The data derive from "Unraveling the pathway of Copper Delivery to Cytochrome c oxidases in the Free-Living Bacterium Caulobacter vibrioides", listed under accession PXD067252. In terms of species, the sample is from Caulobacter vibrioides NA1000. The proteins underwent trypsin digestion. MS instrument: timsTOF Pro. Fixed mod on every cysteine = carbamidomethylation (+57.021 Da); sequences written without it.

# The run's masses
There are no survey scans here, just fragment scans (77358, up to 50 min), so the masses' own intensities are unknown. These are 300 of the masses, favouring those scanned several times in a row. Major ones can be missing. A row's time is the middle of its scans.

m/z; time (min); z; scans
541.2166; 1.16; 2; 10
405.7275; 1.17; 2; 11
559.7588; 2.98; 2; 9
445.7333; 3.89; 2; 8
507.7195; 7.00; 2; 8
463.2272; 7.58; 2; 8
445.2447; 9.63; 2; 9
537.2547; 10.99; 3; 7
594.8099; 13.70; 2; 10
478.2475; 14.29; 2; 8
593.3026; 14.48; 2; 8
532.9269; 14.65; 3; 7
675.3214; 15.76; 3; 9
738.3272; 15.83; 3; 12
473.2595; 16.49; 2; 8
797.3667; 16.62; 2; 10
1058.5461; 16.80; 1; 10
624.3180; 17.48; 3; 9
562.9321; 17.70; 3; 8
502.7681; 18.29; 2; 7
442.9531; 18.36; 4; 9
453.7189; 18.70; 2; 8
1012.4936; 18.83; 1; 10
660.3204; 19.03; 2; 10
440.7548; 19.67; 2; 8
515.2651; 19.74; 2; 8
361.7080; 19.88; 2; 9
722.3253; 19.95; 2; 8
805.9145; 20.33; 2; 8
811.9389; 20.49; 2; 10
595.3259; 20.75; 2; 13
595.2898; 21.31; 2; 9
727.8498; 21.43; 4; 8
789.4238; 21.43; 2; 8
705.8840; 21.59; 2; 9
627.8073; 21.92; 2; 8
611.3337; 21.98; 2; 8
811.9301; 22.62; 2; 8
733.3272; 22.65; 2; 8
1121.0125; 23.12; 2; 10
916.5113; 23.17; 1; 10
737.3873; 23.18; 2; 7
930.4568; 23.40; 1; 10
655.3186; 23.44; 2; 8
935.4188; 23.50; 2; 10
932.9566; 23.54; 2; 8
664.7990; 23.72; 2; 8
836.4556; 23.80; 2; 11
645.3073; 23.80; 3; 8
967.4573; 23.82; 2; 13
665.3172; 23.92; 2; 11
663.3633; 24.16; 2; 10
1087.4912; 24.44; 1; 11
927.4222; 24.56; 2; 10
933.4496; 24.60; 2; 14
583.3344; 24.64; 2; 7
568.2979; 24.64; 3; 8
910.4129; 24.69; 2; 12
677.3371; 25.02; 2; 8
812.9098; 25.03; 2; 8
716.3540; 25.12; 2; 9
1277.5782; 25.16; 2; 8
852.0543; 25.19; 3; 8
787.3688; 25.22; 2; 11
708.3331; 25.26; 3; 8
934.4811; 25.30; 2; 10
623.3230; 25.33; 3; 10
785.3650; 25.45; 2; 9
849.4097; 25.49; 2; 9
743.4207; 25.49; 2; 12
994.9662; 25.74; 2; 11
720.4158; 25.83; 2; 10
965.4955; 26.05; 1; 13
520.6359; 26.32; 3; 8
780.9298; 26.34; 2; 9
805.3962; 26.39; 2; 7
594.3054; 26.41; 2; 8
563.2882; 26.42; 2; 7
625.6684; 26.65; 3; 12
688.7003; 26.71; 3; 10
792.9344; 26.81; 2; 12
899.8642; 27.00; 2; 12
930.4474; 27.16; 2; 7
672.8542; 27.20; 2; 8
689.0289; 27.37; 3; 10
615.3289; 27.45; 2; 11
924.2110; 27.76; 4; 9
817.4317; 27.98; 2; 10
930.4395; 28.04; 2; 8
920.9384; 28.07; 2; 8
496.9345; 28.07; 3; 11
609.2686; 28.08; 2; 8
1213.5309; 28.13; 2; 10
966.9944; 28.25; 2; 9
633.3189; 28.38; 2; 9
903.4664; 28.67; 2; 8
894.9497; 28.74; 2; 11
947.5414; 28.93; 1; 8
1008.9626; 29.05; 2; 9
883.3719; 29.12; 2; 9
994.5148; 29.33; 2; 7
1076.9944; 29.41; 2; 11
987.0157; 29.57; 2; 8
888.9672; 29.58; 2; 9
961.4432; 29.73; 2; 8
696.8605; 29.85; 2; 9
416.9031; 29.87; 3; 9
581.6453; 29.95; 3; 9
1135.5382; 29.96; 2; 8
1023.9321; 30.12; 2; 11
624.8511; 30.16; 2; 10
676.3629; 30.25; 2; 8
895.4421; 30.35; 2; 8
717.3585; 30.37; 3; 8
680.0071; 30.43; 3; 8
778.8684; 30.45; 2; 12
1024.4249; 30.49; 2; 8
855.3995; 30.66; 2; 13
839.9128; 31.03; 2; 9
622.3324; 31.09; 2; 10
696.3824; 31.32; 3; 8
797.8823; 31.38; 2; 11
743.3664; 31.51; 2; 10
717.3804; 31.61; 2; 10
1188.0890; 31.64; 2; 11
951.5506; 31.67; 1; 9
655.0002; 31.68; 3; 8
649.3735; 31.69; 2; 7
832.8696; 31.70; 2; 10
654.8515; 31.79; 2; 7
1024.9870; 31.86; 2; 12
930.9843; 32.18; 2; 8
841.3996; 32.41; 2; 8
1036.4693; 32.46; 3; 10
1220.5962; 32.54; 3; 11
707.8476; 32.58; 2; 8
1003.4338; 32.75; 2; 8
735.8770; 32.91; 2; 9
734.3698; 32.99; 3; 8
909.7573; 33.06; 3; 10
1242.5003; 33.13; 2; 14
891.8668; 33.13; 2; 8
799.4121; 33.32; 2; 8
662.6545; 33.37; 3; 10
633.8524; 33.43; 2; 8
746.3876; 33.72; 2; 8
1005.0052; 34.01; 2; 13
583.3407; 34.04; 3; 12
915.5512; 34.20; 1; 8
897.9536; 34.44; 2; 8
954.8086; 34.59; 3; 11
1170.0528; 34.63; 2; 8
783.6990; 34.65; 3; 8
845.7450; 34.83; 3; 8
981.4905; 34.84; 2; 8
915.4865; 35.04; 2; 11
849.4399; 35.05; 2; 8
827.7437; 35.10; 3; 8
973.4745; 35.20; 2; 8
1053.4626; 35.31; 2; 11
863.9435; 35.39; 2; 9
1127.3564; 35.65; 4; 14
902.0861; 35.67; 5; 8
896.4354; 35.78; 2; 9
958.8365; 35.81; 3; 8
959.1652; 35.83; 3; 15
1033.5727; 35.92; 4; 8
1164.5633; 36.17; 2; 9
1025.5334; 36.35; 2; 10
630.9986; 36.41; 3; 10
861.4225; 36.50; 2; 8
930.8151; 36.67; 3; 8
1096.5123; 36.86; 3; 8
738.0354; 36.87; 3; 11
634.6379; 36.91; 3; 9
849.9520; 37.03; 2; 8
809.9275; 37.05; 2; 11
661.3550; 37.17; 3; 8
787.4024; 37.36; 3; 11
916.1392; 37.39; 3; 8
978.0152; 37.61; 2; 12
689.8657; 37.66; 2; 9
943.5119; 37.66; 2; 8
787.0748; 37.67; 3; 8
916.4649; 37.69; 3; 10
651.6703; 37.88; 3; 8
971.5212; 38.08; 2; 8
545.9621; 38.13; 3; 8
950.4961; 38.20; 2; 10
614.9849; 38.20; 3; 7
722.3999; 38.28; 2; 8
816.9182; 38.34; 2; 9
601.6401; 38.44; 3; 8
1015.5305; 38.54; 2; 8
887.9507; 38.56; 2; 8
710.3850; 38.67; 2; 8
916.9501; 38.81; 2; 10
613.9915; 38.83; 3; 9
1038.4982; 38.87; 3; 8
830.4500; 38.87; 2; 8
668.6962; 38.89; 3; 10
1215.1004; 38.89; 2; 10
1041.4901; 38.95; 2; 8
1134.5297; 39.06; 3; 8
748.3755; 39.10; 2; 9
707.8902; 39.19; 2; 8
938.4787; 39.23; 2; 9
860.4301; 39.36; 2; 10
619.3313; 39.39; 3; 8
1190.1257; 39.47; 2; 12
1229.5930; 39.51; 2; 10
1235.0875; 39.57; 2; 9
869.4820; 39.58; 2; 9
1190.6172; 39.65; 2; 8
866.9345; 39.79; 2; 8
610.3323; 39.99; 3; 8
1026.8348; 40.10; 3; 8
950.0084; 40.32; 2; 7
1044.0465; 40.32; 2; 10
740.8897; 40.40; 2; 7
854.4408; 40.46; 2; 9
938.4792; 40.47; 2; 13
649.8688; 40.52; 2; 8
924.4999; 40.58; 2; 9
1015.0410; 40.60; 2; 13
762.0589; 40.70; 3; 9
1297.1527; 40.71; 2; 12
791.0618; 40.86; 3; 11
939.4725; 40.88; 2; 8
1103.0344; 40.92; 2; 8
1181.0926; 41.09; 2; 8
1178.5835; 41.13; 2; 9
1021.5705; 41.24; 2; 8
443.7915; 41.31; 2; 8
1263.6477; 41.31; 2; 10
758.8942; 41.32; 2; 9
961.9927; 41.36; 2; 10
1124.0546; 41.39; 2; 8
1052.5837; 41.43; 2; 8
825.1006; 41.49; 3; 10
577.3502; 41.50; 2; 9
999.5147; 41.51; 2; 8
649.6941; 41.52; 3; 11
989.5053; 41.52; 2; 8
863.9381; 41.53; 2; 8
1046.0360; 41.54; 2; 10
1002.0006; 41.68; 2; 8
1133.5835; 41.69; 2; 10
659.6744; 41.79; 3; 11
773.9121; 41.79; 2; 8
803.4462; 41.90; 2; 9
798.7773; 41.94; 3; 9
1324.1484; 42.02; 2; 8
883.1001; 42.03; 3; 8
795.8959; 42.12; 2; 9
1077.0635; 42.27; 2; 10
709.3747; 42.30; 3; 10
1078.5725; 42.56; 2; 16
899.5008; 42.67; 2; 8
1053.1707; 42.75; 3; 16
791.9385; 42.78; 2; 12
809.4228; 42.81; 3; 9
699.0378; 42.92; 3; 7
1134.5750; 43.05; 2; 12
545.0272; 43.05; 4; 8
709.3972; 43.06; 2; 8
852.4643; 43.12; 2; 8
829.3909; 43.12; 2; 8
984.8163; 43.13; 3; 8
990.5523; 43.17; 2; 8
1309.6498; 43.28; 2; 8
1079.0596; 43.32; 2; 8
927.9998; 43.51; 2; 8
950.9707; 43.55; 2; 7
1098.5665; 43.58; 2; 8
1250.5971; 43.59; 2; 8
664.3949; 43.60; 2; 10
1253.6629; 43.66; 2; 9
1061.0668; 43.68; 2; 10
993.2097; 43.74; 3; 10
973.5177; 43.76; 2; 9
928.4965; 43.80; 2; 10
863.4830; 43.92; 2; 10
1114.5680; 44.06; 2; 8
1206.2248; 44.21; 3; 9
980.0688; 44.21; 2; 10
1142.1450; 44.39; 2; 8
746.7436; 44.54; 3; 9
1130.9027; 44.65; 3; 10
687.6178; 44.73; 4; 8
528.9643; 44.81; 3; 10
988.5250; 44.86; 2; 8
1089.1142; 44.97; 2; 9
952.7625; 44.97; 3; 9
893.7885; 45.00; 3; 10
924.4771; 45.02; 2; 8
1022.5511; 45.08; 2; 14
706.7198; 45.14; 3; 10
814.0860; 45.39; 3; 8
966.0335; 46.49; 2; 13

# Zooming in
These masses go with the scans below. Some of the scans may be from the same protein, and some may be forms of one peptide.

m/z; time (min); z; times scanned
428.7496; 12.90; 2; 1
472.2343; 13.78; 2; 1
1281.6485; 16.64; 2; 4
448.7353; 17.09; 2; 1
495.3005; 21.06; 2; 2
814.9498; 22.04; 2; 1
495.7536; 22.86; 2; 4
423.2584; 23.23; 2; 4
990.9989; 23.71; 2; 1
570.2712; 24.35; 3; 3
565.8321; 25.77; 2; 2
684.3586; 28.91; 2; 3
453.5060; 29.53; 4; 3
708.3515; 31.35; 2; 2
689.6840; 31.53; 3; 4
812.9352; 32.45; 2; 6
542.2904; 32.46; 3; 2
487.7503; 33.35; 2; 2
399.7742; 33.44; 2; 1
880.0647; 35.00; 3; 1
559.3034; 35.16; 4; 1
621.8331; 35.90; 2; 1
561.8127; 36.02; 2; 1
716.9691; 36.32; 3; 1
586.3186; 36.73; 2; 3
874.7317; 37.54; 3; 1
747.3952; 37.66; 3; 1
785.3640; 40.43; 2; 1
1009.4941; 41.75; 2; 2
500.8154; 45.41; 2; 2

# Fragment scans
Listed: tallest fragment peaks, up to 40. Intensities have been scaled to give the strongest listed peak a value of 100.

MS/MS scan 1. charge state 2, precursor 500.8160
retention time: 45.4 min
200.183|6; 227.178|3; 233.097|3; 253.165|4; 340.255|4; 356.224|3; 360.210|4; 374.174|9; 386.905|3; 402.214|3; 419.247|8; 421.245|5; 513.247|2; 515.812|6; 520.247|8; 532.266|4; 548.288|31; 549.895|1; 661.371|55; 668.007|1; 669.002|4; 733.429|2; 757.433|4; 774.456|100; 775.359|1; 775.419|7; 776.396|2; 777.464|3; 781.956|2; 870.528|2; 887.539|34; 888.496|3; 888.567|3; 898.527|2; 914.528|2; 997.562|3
Fragment ions: 774.456: y6, 661.371: y5, 887.539: y7, 548.288: y4, 374.174: internal IEM, 419.247: y3, 340.255: b3, 757.433: y6-NH3, 227.178: b2, 402.214: y3-NH3
Shortlist: {"ILLIEMLR": "confident"}

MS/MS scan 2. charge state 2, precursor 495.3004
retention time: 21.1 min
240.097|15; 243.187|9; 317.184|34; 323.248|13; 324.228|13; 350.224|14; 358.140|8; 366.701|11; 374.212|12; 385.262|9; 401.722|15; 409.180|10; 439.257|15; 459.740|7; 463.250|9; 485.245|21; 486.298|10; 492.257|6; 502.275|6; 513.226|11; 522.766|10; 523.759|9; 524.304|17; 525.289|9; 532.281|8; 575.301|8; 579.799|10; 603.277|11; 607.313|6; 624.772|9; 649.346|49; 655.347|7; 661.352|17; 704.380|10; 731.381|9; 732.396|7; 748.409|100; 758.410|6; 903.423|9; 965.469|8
Fragment ions: 748.409: y6, 649.346: y5, 485.245: y4-NH3, 323.248: b3-H2O, 324.228: b3-NH3, 374.212: y3, 486.298: precursor-H2O++, 731.381: y6-NH3, 502.275: y4
Shortlist: {"LKVFQQAR": "confident"}

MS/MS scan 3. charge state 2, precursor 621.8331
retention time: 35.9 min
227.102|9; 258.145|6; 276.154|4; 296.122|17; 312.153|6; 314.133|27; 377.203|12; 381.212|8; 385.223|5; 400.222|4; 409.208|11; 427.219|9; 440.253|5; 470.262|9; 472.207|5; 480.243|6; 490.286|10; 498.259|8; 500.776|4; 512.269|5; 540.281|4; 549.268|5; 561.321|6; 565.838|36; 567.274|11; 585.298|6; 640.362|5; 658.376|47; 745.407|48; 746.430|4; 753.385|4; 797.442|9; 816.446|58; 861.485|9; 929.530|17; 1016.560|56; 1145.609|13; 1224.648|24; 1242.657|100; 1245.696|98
Fragment ions: 1242.657: precursor, 816.446: y8, 1016.560: y10, 745.407: y7, 658.376: y6, 314.133: b3, 929.530: y9, 296.122: b3-H2O, 1145.609: y11, 377.203: y3, 567.274: b6-H2O, 409.208: b4-H2O, 490.286: y4, 427.219: b4, 227.102: b2, 470.262: a5, 498.259: b5, 561.321: y5, 258.145: y2-H2O, 480.243: b5-H2O, 640.362: y6-H2O, 512.269: internal PALTE, 753.385: b8, 276.154: y2
Shortlist: {"PESIASPALTEK": "confident"}

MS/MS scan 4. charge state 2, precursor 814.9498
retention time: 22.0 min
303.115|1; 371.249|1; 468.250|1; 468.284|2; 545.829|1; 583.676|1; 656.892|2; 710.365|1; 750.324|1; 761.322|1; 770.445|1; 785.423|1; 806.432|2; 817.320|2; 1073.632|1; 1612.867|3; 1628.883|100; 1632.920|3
Fragment ions: 1628.883: precursor, 468.284: y4, 806.432: precursor-NH3++, 303.115: b3, 1073.632: y10-NH3, 545.829: y10++
Shortlist: {"ACAHVVGNPVRPPVR": "tentative"}

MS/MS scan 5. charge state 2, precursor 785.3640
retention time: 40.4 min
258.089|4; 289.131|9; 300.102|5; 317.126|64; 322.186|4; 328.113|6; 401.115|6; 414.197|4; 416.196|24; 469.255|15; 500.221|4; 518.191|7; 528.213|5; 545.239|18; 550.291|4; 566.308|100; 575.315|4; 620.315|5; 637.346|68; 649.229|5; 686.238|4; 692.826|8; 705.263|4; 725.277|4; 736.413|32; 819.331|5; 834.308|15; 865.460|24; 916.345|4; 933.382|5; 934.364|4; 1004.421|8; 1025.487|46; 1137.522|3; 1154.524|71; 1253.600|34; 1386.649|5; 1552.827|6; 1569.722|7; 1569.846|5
Fragment ions: 566.308: y4, 1154.524: y9, 637.346: y5, 317.126: b3, 1025.487: y8, 1253.600: y10, 736.413: y6, 416.196: b4, 865.460: y7, 545.239: b5, 469.255: y3, 834.308: b7, 289.131: a3, 1004.421: b9, 692.826: y11++, 1569.722: precursor, 518.191: internal VECE, 300.102: b3-NH3, 528.213: b5-NH3, 620.315: y5-NH3, 933.382: b8, 916.345: b8-NH3, 705.263: b6, 322.186: y2
Shortlist: {"NAMVECEVAPFFR": "confident"}

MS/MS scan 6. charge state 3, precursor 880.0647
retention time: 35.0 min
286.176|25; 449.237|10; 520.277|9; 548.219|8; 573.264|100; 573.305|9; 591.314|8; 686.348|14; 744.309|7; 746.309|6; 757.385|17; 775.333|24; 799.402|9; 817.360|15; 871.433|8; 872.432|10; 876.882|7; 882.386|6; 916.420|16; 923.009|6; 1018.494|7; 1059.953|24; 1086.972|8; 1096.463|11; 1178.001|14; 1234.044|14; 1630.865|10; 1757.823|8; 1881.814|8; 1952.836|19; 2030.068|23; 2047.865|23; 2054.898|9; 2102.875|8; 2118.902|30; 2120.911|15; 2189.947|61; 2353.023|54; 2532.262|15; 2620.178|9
Fragment ions: 573.264: y5, 2189.947: y20, 2353.023: y21, 2118.902: y19, 286.176: b3, 1059.953: y19++, 775.333: b14++, 2047.865: y18, 1952.836: b18, 757.385: y7, 686.348: y6, 449.237: b4, 520.277: b5, 573.305: b6-H2O, 2054.898: y19-CH4SO, 871.433: y8, 1881.814: b17, 591.314: b6, 1086.972: y20-NH3++, 1018.494: y9
Shortlist: {"TALYAATEEM[+15.9949]HDEAAFNALPEGDR": "fairly confident"}

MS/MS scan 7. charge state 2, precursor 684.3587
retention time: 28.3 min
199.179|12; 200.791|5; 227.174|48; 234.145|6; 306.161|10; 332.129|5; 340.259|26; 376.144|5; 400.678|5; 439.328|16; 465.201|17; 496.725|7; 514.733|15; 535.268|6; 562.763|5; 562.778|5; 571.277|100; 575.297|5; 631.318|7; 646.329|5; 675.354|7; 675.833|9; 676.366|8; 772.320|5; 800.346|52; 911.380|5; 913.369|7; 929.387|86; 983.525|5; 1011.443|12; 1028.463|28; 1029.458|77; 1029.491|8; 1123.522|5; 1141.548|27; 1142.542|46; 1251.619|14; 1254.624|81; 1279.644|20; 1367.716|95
Fragment ions: 571.277: y4, 1367.716: precursor, 929.387: y7, 1254.624: y10, 800.346: y6, 227.174: b2, 1028.463: y8, 1141.548: y9, 340.259: b3, 465.201: y7++, 439.328: b4, 514.733: y8++, 1011.443: y8-NH3, 199.179: a2, 306.161: y2, 675.354: precursor-H2O++, 562.763: y9-NH3++, 1123.522: y9-H2O, 400.678: y6++, 911.380: y7-H2O
Shortlist: {"ILLVEDNQHMR": "confident"}

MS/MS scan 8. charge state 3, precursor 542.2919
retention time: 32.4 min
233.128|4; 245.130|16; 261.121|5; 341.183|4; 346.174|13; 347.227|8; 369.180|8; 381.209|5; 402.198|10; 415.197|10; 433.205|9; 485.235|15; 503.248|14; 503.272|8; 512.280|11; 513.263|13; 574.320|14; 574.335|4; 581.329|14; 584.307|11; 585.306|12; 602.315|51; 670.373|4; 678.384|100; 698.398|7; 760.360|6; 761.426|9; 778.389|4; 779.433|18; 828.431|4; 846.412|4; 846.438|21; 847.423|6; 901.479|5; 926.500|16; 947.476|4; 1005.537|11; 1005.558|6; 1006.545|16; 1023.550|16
Fragment ions: 678.384: y6, 602.315: b6, 846.438: b8, 779.433: y7, 1023.550: y9, 245.130: internal PF, 926.500: y8, 485.235: b5-H2O, 503.248: b5, 574.320: a6, 581.329: y5, 346.174: internal PFT, 512.280: y9++, 584.307: b6-H2O, 1005.537: y9-H2O, 402.198: b4, 761.426: y7-H2O, 347.227: y3, 503.272: y9-H2O++, 381.209: y7-H2O++, 341.183: b7-H2O++, 828.431: b8-H2O, 947.476: b9
Shortlist: {"SKADTVPFTPYATVK": "confident"}

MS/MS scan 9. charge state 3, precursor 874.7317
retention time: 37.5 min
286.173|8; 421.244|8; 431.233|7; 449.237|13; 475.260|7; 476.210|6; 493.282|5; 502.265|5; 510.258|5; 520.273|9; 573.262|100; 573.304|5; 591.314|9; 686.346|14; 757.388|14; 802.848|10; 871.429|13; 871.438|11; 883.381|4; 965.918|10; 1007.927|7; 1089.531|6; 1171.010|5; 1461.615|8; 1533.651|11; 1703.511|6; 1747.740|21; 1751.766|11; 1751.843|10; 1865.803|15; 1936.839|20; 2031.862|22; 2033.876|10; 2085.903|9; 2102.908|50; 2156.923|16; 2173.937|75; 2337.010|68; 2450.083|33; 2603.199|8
Compared with scan 6, this peptide measures about 16.00 Da lighter. Recurring here: that scan's b3, b4, b5, b6, y5, y6, y7 and y8. Shifted by that mass: scan 6's b17 to 1865.803, b18 to 1936.839, y18 to 2031.862, y19 to 2102.908, y20 to 2173.937.
Fragment ions: 573.262: y5, 2173.937: y20, 2337.010: y21, 2102.908: y19, 2450.083: y22, 2031.862: y18, 1936.839: b18, 2156.923: y20-NH3, 1865.803: b17, 757.388: y7, 686.346: y6, 871.429: y8, 449.237: b4, 1751.766: b16, 1533.651: b14, 802.848: b15++, 965.918: y17++, 2085.903: y19-NH3, 520.273: b5, 591.314: b6, 421.244: a4, 286.173: b3, 431.233: b4-H2O, 1007.927: y18-NH3++, 1089.531: y10, 476.210: y4, 573.304: b6-H2O, 502.265: b5-H2O
Shortlist: {"TALYAATEEMHDEAAFNALPEGDR": "confident"}

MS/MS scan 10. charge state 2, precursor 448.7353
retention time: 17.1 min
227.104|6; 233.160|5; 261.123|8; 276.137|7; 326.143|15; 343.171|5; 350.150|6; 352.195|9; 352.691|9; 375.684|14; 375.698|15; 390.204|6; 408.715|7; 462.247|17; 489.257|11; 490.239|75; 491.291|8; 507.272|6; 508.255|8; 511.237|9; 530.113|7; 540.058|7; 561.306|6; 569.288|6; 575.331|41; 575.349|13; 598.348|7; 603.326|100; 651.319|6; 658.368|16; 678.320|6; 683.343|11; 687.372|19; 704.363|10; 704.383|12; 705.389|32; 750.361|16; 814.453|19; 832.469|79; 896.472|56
Fragment ions: 603.326: b5, 490.239: b4, 896.472: precursor, 575.331: a5, 462.247: a4, 750.361: b6, 326.143: b3-NH3, 375.684: b6++, 683.343: y5, 276.137: y2-H2O, 390.204: y3-NH3, 343.171: b3
Shortlist: {"GREFLM[+15.9949]K": "confident"}

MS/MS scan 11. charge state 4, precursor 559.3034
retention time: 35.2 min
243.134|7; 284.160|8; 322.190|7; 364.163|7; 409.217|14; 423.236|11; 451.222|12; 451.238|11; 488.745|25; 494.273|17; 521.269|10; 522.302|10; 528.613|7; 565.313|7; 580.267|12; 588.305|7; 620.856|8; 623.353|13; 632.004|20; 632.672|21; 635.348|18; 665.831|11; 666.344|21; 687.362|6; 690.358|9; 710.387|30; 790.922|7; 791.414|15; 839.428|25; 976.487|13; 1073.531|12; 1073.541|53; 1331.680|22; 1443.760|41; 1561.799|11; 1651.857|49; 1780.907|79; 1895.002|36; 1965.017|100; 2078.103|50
Fragment ions: 1965.017: y17, 1780.907: y15, 1073.541: y9, 2078.103: y18, 1651.857: y14, 1443.760: y12, 710.387: y6, 839.428: y7, 488.745: y8++, 632.004: y16+++, 409.217: y3, 976.487: y8, 623.353: y5, 665.831: y11++, 522.302: y4, 620.856: b12-H2O++, 322.190: internal AHI, 243.134: internal LE, 790.922: y13++, 364.163: internal PHE, 687.362: b19+++
Shortlist: {"GVIALEAHIEKPHESTIFSR": "confident"}

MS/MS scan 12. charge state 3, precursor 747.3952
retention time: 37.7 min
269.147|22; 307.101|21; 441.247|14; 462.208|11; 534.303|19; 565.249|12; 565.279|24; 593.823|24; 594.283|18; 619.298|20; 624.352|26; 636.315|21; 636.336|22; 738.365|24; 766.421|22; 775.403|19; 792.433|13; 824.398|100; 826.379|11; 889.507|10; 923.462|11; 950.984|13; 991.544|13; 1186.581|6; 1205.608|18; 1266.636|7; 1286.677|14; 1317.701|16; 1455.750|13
Fragment ions: 824.398: y8, 624.352: b6, 565.279: y5, 593.823: b14-H2O++, 766.421: b8, 636.315: y6, 619.298: y6-NH3, 923.462: y9
Shortlist: {"DVSKPPAAPLGGGGLVSTAGDFAR": "tentative"}

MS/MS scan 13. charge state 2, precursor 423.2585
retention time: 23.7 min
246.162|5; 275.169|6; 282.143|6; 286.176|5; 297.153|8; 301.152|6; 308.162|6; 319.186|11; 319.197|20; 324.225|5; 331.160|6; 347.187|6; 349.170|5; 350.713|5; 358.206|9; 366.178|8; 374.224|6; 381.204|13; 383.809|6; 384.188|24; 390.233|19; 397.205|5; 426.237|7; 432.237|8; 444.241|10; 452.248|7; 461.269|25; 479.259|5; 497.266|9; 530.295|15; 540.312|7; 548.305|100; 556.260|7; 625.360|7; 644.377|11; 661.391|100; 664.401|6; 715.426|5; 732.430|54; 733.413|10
Fragment ions: 661.391: y7, 548.305: y6, 732.430: y8, 461.269: y5, 319.197: y3, 390.233: y4, 530.295: y6-H2O, 444.241: y5-NH3, 358.206: y8-NH3++, 331.160: internal SAAT
Shortlist: {"LALSAATAK": "confident"}

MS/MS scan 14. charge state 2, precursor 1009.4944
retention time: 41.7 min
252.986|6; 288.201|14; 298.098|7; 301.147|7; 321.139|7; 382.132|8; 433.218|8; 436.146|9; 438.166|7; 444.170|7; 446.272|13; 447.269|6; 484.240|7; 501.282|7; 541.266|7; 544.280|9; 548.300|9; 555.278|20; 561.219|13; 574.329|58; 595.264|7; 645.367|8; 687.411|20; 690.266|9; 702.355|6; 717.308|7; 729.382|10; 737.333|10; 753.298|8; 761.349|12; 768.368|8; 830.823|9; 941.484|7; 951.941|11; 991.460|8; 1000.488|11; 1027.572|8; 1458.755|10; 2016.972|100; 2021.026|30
Fragment ions: 574.329: y5, 687.411: y6, 288.201: y2, 446.272: y4, 561.219: b6, 1000.488: precursor-H2O++, 729.382: y13++
Shortlist: {"SDTGEAQVDAEDLLQASLR": "fairly confident"}

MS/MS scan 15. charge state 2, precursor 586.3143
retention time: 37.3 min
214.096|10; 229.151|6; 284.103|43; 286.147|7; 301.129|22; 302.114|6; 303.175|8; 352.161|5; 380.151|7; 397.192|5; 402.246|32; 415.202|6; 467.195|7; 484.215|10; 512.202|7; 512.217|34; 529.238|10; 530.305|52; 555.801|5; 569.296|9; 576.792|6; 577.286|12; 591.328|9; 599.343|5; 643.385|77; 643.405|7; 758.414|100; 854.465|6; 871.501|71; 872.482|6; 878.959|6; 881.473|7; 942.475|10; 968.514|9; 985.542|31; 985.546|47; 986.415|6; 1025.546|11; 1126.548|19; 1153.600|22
Fragment ions: 758.414: y6, 643.385: y5, 871.501: y7, 530.305: y4, 284.103: b2-NH3, 512.217: b4-NH3, 402.246: y3, 985.542: y8, 301.129: b2, 529.238: b4, 968.514: y8-NH3, 303.175: y2, 286.147: y2-NH3, 854.465: y7-NH3, 397.192: b3-NH3
Shortlist: {"WNLDLQVQR": "confident"}

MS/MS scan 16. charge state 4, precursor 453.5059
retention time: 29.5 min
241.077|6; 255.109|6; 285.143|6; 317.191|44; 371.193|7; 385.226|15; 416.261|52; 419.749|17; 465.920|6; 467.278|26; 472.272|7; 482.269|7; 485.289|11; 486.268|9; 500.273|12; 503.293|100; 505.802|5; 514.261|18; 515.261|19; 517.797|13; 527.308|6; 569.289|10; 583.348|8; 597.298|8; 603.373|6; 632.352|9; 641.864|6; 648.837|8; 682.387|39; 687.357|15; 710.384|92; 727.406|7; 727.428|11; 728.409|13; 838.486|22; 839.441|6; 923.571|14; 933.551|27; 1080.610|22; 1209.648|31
Fragment ions: 503.293: y5, 710.384: b6, 416.261: y4, 317.191: y3, 682.387: a6, 1209.648: b10, 933.551: b8-H2O, 467.278: b8-H2O++, 838.486: b7, 1080.610: b9, 514.261: b4, 419.749: b7++, 385.226: b3, 500.273: internal KLEE, 485.289: y5-H2O, 486.268: y5-NH3, 482.269: internal REPV, 465.920: b12+++
Shortlist: {"LDREPVKLEEVSVAAR": "confident"}

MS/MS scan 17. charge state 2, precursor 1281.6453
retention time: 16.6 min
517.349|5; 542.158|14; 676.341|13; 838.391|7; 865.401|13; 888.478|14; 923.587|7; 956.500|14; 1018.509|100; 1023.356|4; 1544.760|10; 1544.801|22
Fragment ions: 1018.509: b9, 956.500: y7, 1544.760: y12
Shortlist: {"AM[+15.9949]VVYDLPLNEVVFDFYDRLK": "tentative"}

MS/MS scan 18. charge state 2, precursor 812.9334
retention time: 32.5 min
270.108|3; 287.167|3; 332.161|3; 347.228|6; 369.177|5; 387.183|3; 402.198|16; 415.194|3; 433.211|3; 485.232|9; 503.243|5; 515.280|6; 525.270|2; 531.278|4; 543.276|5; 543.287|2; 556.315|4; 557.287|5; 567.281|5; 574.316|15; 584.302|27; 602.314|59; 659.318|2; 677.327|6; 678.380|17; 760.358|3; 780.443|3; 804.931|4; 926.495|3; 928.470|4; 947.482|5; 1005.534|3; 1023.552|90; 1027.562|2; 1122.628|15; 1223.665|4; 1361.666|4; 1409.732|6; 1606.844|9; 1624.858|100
The same neutral mass as scan 8, at another charge and at about the same time. Recurring here: that scan's b4, b5, b6, b9, y3, y6, y8 and y9.
Fragment ions: 1624.858: precursor, 1023.552: y9, 602.314: b6, 584.302: b6-H2O, 678.380: y6, 402.198: b4, 574.316: a6, 1122.628: y10, 485.232: b5-H2O, 1409.732: y13, 677.327: internal PFTPYA, 347.228: y3, 947.482: b9, 503.243: b5, 1361.666: b13-H2O, 1223.665: y11, 433.211: internal TPYA, 926.495: y8, 332.161: internal PYA, 287.167: b3, 1005.534: y9-H2O
Shortlist: {"SKADTVPFTPYATVK": "confident"}

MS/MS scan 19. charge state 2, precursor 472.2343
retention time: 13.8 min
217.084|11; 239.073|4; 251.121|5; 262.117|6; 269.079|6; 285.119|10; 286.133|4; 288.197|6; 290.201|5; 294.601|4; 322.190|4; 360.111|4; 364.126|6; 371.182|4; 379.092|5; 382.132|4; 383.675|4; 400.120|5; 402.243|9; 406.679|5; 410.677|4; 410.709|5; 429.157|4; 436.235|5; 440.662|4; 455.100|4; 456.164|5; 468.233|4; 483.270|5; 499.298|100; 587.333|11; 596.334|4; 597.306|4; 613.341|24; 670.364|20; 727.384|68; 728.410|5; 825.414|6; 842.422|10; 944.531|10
Fragment ions: 499.298: y4, 727.384: y7, 613.341: y5, 670.364: y6, 217.084: b2, 842.422: y8, 402.243: y3, 288.197: y2
Shortlist: {"TDGGNPNLR": "confident"}

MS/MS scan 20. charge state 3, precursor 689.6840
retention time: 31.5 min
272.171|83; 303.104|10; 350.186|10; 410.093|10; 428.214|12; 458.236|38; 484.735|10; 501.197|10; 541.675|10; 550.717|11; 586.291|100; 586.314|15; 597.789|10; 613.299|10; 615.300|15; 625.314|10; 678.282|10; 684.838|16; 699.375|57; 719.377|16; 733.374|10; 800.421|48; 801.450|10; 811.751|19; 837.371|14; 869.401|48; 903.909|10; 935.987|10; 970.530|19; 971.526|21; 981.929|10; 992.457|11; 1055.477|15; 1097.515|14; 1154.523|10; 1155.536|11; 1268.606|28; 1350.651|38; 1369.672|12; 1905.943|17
Fragment ions: 586.291: y5, 272.171: y2, 699.375: y6, 869.401: b8, 800.421: y7, 458.236: y4, 1350.651: b13-H2O, 971.526: y9 isotope, 970.530: y9, 684.838: b13++, 1097.515: b10, 428.214: internal IQAD, 1155.536: b11 isotope, 625.314: b12-H2O++, 484.735: b9++, 1154.523: b11
Shortlist: {"VKDEGPNEVEGLTIQADPR": "confident"}

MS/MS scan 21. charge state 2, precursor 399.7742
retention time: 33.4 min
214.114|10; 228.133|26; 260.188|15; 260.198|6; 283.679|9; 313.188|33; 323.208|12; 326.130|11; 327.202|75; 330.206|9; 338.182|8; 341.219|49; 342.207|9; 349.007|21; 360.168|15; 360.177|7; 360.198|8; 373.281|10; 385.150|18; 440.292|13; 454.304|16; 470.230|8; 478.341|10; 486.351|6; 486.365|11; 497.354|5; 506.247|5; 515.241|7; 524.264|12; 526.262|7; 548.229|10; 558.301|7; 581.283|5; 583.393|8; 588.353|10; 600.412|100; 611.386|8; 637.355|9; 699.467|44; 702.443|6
Fragment ions: 600.412: y5, 327.202: internal VNI, 341.219: internal NII, 699.467: y6, 313.188: b3, 454.304: internal NIIL, 486.365: y4, 373.281: y3, 260.198: y2
Shortlist: {"VVNIILK": "confident"}

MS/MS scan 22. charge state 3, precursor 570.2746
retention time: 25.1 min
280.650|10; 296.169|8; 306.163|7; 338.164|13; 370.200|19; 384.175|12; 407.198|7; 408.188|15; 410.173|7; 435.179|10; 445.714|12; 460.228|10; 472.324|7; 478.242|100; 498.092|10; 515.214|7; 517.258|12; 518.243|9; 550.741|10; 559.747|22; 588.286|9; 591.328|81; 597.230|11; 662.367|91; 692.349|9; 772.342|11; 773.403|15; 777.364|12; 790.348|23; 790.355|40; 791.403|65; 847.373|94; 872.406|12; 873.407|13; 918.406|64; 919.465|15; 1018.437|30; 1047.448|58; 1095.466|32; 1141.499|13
Fragment ions: 478.242: y4, 847.373: b8, 662.367: y6, 591.328: y5, 791.403: y7, 918.406: b9, 1047.448: b10, 790.348: b7, 559.747: b11++, 370.200: b3-H2O, 773.403: y7-H2O, 919.465: y9, 338.164: b6++, 777.364: y15-H2O++, 517.258: b4, 772.342: b7-H2O, 460.228: y9++, 550.741: b11-H2O++, 588.286: b5, 296.169: y5++, 306.163: y2, 515.214: b10-H2O++
Shortlist: {"HIHEASDGAEALATMR": "confident"}

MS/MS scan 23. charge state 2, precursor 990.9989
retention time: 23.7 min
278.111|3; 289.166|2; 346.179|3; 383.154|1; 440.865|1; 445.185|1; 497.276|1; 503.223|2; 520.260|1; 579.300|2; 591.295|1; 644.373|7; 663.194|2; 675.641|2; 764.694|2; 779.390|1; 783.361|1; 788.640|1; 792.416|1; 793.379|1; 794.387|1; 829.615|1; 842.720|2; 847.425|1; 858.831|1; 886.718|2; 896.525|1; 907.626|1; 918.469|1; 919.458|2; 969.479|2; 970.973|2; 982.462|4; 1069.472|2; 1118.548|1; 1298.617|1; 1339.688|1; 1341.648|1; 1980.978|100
Fragment ions: 1980.978: precursor, 982.462: precursor-NH3++, 503.223: b4-NH3, 289.166: y3, 591.295: b5, 847.425: y9, 779.390: y17-H2O++, 918.469: y10, 793.379: b7, 520.260: b4
Shortlist: {"KNYNATTAQAAATVATDGGR": "fairly confident"}

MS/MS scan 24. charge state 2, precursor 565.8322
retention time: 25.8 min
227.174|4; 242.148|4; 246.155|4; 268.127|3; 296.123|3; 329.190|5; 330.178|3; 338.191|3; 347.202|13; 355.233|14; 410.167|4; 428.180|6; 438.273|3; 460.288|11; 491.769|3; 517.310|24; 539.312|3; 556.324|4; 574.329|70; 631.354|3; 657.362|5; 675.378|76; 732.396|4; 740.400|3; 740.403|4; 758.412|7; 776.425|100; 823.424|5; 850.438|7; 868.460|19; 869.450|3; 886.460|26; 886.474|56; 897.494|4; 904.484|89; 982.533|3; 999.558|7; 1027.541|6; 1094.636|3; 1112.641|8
Fragment ions: 776.425: y8, 904.484: y9, 675.378: y7, 574.329: y6, 886.474: y9-H2O, 517.310: y5, 355.233: b3, 347.202: y3, 460.288: y4, 999.558: y10-H2O, 758.412: y8-H2O, 657.362: y7-H2O, 329.190: y3-H2O, 556.324: y6-H2O, 246.155: y2, 242.148: internal IQ, 227.174: b2, 438.273: b4-H2O, 330.178: y3-NH3, 539.312: b5-H2O, 338.191: y7++
Shortlist: {"LIQTTGGLTAR": "confident"}

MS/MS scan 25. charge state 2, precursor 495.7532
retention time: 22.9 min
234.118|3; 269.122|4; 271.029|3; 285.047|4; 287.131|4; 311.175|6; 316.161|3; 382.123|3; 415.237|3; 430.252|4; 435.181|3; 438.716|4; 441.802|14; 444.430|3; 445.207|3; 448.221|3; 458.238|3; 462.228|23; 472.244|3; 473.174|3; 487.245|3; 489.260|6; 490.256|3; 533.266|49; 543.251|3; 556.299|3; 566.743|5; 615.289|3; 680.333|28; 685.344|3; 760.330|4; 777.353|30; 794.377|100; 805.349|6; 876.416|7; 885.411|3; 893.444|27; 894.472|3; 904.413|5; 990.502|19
Fragment ions: 794.377: y7, 533.266: y5, 777.353: y7-NH3, 680.333: y6, 893.444: y8, 462.228: y4, 990.502: precursor, 876.416: y8-NH3, 438.716: y8-NH3++, 287.131: y2-NH3, 445.207: y4-NH3, 458.238: b4
Shortlist: {"PVNFASAER": "confident"}

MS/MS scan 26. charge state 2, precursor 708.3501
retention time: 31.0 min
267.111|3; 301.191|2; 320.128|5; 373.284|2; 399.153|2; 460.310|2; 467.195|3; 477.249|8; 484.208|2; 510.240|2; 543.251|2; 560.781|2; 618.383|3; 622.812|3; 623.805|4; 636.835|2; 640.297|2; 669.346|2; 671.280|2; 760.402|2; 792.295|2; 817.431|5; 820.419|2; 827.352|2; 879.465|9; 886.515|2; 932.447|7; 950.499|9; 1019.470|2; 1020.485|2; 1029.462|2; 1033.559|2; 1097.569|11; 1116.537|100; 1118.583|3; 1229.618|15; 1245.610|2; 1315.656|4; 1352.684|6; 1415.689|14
Fragment ions: none
Shortlist: none found
Part of the spectrum fits: TAM[+15.9949]FANM[+15.9949]SASLIK (2+, m/z 708.85): 320.128: b3, 373.284: y3, 460.310: y4, 467.195: b4, 618.383: y6, 879.465: y8, 950.499: y9, 1097.569: y10

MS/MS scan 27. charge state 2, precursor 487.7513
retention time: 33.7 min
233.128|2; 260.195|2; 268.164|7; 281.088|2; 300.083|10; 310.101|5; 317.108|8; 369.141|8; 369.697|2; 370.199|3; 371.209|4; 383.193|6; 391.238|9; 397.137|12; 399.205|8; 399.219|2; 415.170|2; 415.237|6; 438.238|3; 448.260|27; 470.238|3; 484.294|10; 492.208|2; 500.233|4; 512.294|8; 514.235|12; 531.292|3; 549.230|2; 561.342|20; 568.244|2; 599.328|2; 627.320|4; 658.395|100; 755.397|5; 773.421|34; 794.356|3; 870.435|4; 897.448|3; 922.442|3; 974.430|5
Fragment ions: 658.395: y6, 773.421: y7, 448.260: y4, 561.342: y5, 397.137: b4-NH3, 300.083: b3-NH3, 391.238: y3, 399.205: internal PLGM, 317.108: b3, 268.164: internal PLG, 383.193: internal DPLG, 415.237: internal LGMI, 870.435: y8-NH3, 260.195: y2
Shortlist: {"SNDPLGMIK": "confident"}

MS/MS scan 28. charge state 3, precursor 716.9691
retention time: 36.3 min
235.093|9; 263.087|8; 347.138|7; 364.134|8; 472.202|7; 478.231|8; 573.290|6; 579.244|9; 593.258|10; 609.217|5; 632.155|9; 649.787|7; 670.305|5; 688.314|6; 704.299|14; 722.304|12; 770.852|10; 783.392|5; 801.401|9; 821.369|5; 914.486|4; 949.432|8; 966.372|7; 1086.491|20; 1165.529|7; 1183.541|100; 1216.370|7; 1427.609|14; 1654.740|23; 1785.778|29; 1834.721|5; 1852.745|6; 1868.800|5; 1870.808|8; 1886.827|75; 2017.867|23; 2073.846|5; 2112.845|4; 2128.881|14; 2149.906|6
Fragment ions: 1183.541: y10, 1886.827: y16, 1785.778: y15, 1654.740: y14, 2017.867: y17, 1086.491: y9, 704.299: b6-H2O, 1427.609: b12, 722.304: b6, 770.852: y13++, 593.258: y5, 235.093: a2, 949.432: y8, 364.134: b3, 478.231: y4, 263.087: b2, 966.372: b8, 649.787: y11++, 347.138: internal TMN, 1165.529: y10-H2O, 472.202: internal NLED, 821.369: y7, 1868.800: y16-H2O, 609.217: b5
Shortlist: {"MMTMNLEDPHQVEDAMEK": "fairly confident"}

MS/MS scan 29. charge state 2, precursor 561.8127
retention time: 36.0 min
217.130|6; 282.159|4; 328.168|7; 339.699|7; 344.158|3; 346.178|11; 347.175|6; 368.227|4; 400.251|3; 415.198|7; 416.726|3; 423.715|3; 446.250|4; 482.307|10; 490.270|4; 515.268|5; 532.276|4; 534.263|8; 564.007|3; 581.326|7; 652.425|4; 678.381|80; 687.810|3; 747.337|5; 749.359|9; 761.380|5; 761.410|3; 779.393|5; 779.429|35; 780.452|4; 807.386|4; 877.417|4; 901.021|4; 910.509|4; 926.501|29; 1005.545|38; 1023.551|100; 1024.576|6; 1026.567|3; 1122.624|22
Relative to scan 18, this peptide measures about 502.24 Da lighter. The peaks in common include that scan's y6, y8 and y9.
Fragment ions: 1023.551: y9, 678.381: y6, 1005.545: y9-H2O, 779.429: y7, 926.501: y8, 1122.624: precursor, 346.178: internal PFT, 328.168: internal PFT-H2O, 581.326: y5, 339.699: y6++, 282.159: y5-H2O++, 532.276: internal PYATV, 761.410: y7-H2O, 400.251: y4-H2O
Shortlist: {"VPFTPYATVK": "confident"}

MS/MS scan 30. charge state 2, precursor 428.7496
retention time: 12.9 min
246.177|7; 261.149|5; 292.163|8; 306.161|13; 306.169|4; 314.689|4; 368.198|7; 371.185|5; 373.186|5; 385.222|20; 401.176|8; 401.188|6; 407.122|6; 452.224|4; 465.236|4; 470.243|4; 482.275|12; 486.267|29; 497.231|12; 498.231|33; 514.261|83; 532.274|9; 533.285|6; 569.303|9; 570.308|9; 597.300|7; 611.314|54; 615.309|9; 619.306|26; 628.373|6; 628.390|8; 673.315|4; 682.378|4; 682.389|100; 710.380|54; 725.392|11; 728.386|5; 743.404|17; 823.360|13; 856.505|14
Relative to scan 16, the neutral mass is about 954.51 Da lighter. Shared peaks include that scan's b3, b4 and b6.
Fragment ions: 682.389: a6, 514.261: b4, 611.314: b5, 710.380: b6, 498.231: internal DREP, 486.267: a4, 385.222: b3, 743.404: y6, 306.161: b5++, 497.231: b4-NH3, 482.275: internal REPV, 725.392: y6-H2O, 401.176: internal DRE, 246.177: y2, 628.373: y5, 314.689: y5++
Shortlist: {"LDREPVK": "confident"}

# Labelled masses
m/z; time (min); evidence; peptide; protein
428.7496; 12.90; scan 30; LDREPVK; rbsK
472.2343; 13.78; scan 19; TDGGNPNLR; TonB-dependent outer membrane receptor (A0A0H3C874)
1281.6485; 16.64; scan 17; AM[+15.9949]VVYDLPLNEVVFDFYDRLK (uncertain); lepA, if the peptide is right
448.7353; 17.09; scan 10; GREFLM[+15.9949]K; proS
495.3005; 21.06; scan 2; LKVFQQAR; murG
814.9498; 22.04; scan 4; ACAHVVGNPVRPPVR (uncertain); murG, if the peptide is right
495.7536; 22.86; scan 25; PVNFASAER; TonB-dependent outer membrane receptor (A0A0H3C874)
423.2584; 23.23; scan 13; LALSAATAK; murG
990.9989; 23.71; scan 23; KNYNATTAQAAATVATDGGR; TonB-dependent outer membrane receptor (A0A0H3C874)
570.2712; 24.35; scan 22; HIHEASDGAEALATMR; cleE
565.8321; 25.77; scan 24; LIQTTGGLTAR; lepA
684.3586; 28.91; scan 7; ILLVEDNQHMR; cleE
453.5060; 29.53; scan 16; LDREPVKLEEVSVAAR; rbsK
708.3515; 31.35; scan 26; no label; -
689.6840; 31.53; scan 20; VKDEGPNEVEGLTIQADPR; TonB-dependent outer membrane receptor (A0A0H3C874)
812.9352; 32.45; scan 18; SKADTVPFTPYATVK; Cytochrome b (A0A0H3C607)
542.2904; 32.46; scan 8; SKADTVPFTPYATVK; Cytochrome b (A0A0H3C607)
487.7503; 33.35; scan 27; SNDPLGMIK; murG
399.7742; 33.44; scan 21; VVNIILK; TonB-dependent outer membrane receptor (A0A0H3C874)
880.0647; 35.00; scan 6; TALYAATEEM[+15.9949]HDEAAFNALPEGDR; proS
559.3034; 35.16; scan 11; GVIALEAHIEKPHESTIFSR; motA
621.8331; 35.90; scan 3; PESIASPALTEK; Cytochrome b (A0A0H3C607)
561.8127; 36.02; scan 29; VPFTPYATVK; Cytochrome b (A0A0H3C607)
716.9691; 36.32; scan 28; MMTMNLEDPHQVEDAMEK; motA
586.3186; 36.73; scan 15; WNLDLQVQR; TonB-dependent outer membrane receptor (A0A0H3C874)
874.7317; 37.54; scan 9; TALYAATEEMHDEAAFNALPEGDR; proS
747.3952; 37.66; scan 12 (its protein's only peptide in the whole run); DVSKPPAAPLGGGGLVSTAGDFAR (uncertain); Beta-lactamase family protein (A0A0H3C8K6), if the peptide is right (rests on one peptide)
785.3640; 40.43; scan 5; NAMVECEVAPFFR; murG
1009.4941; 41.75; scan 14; SDTGEAQVDAEDLLQASLR; Type IV secretory pathway, VirB11 ATPase (A0A0H3C9Y5)
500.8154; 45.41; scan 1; ILLIEMLR; cleE

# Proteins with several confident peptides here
- Scans 1, 7 and 22: 3 peptides of Two-component receiver protein CleE (cleE, A0A0H3CCP9). These scans cover residues 8-26 and 32-47 of its 180 residues.
- Scans 2, 5, 13 and 27: 4 peptides of UDP-N-acetylglucosamine--N-acetylmuramyl-(pentapeptide) pyrophosphoryl-undecaprenol N-acetylglucosamine transferase (murG, B8H091). These scans cover residues 54-71, 217-224 and 237-249 of its 361 residues. Scan 4 may belong here too.
- Scans 3, 8, 18 and 29: 3 peptides of Cytochrome b (CCNA_00506, A0A0H3C607). These scans cover residues 230-244 and 413-424 of its 426 residues.
- Scans 6, 9 and 10: 2 peptides of Proline--tRNA ligase (proS, B8GWT1). These scans cover residues 152-158 and 252-275 of its 443 residues.
- Scans 11 and 28: 2 peptides of Chemotaxis motA protein (motA, A0A0H3C5K4). These scans cover residues 95-114 and 134-151 of its 288 residues.
- Scans 15, 19, 20, 21, 23 and 25: 6 peptides of TonB-dependent outer membrane receptor (CCNA_02106, A0A0H3C874). These scans cover residues 43-61, 156-182, 200-208, 599-607 and 676-684 of its 919 residues.
- Scans 16 and 30: 2 peptides of Ribokinase (rbsK, A0A0H3C8D6). These scans cover residues 191-206 of its 303 residues.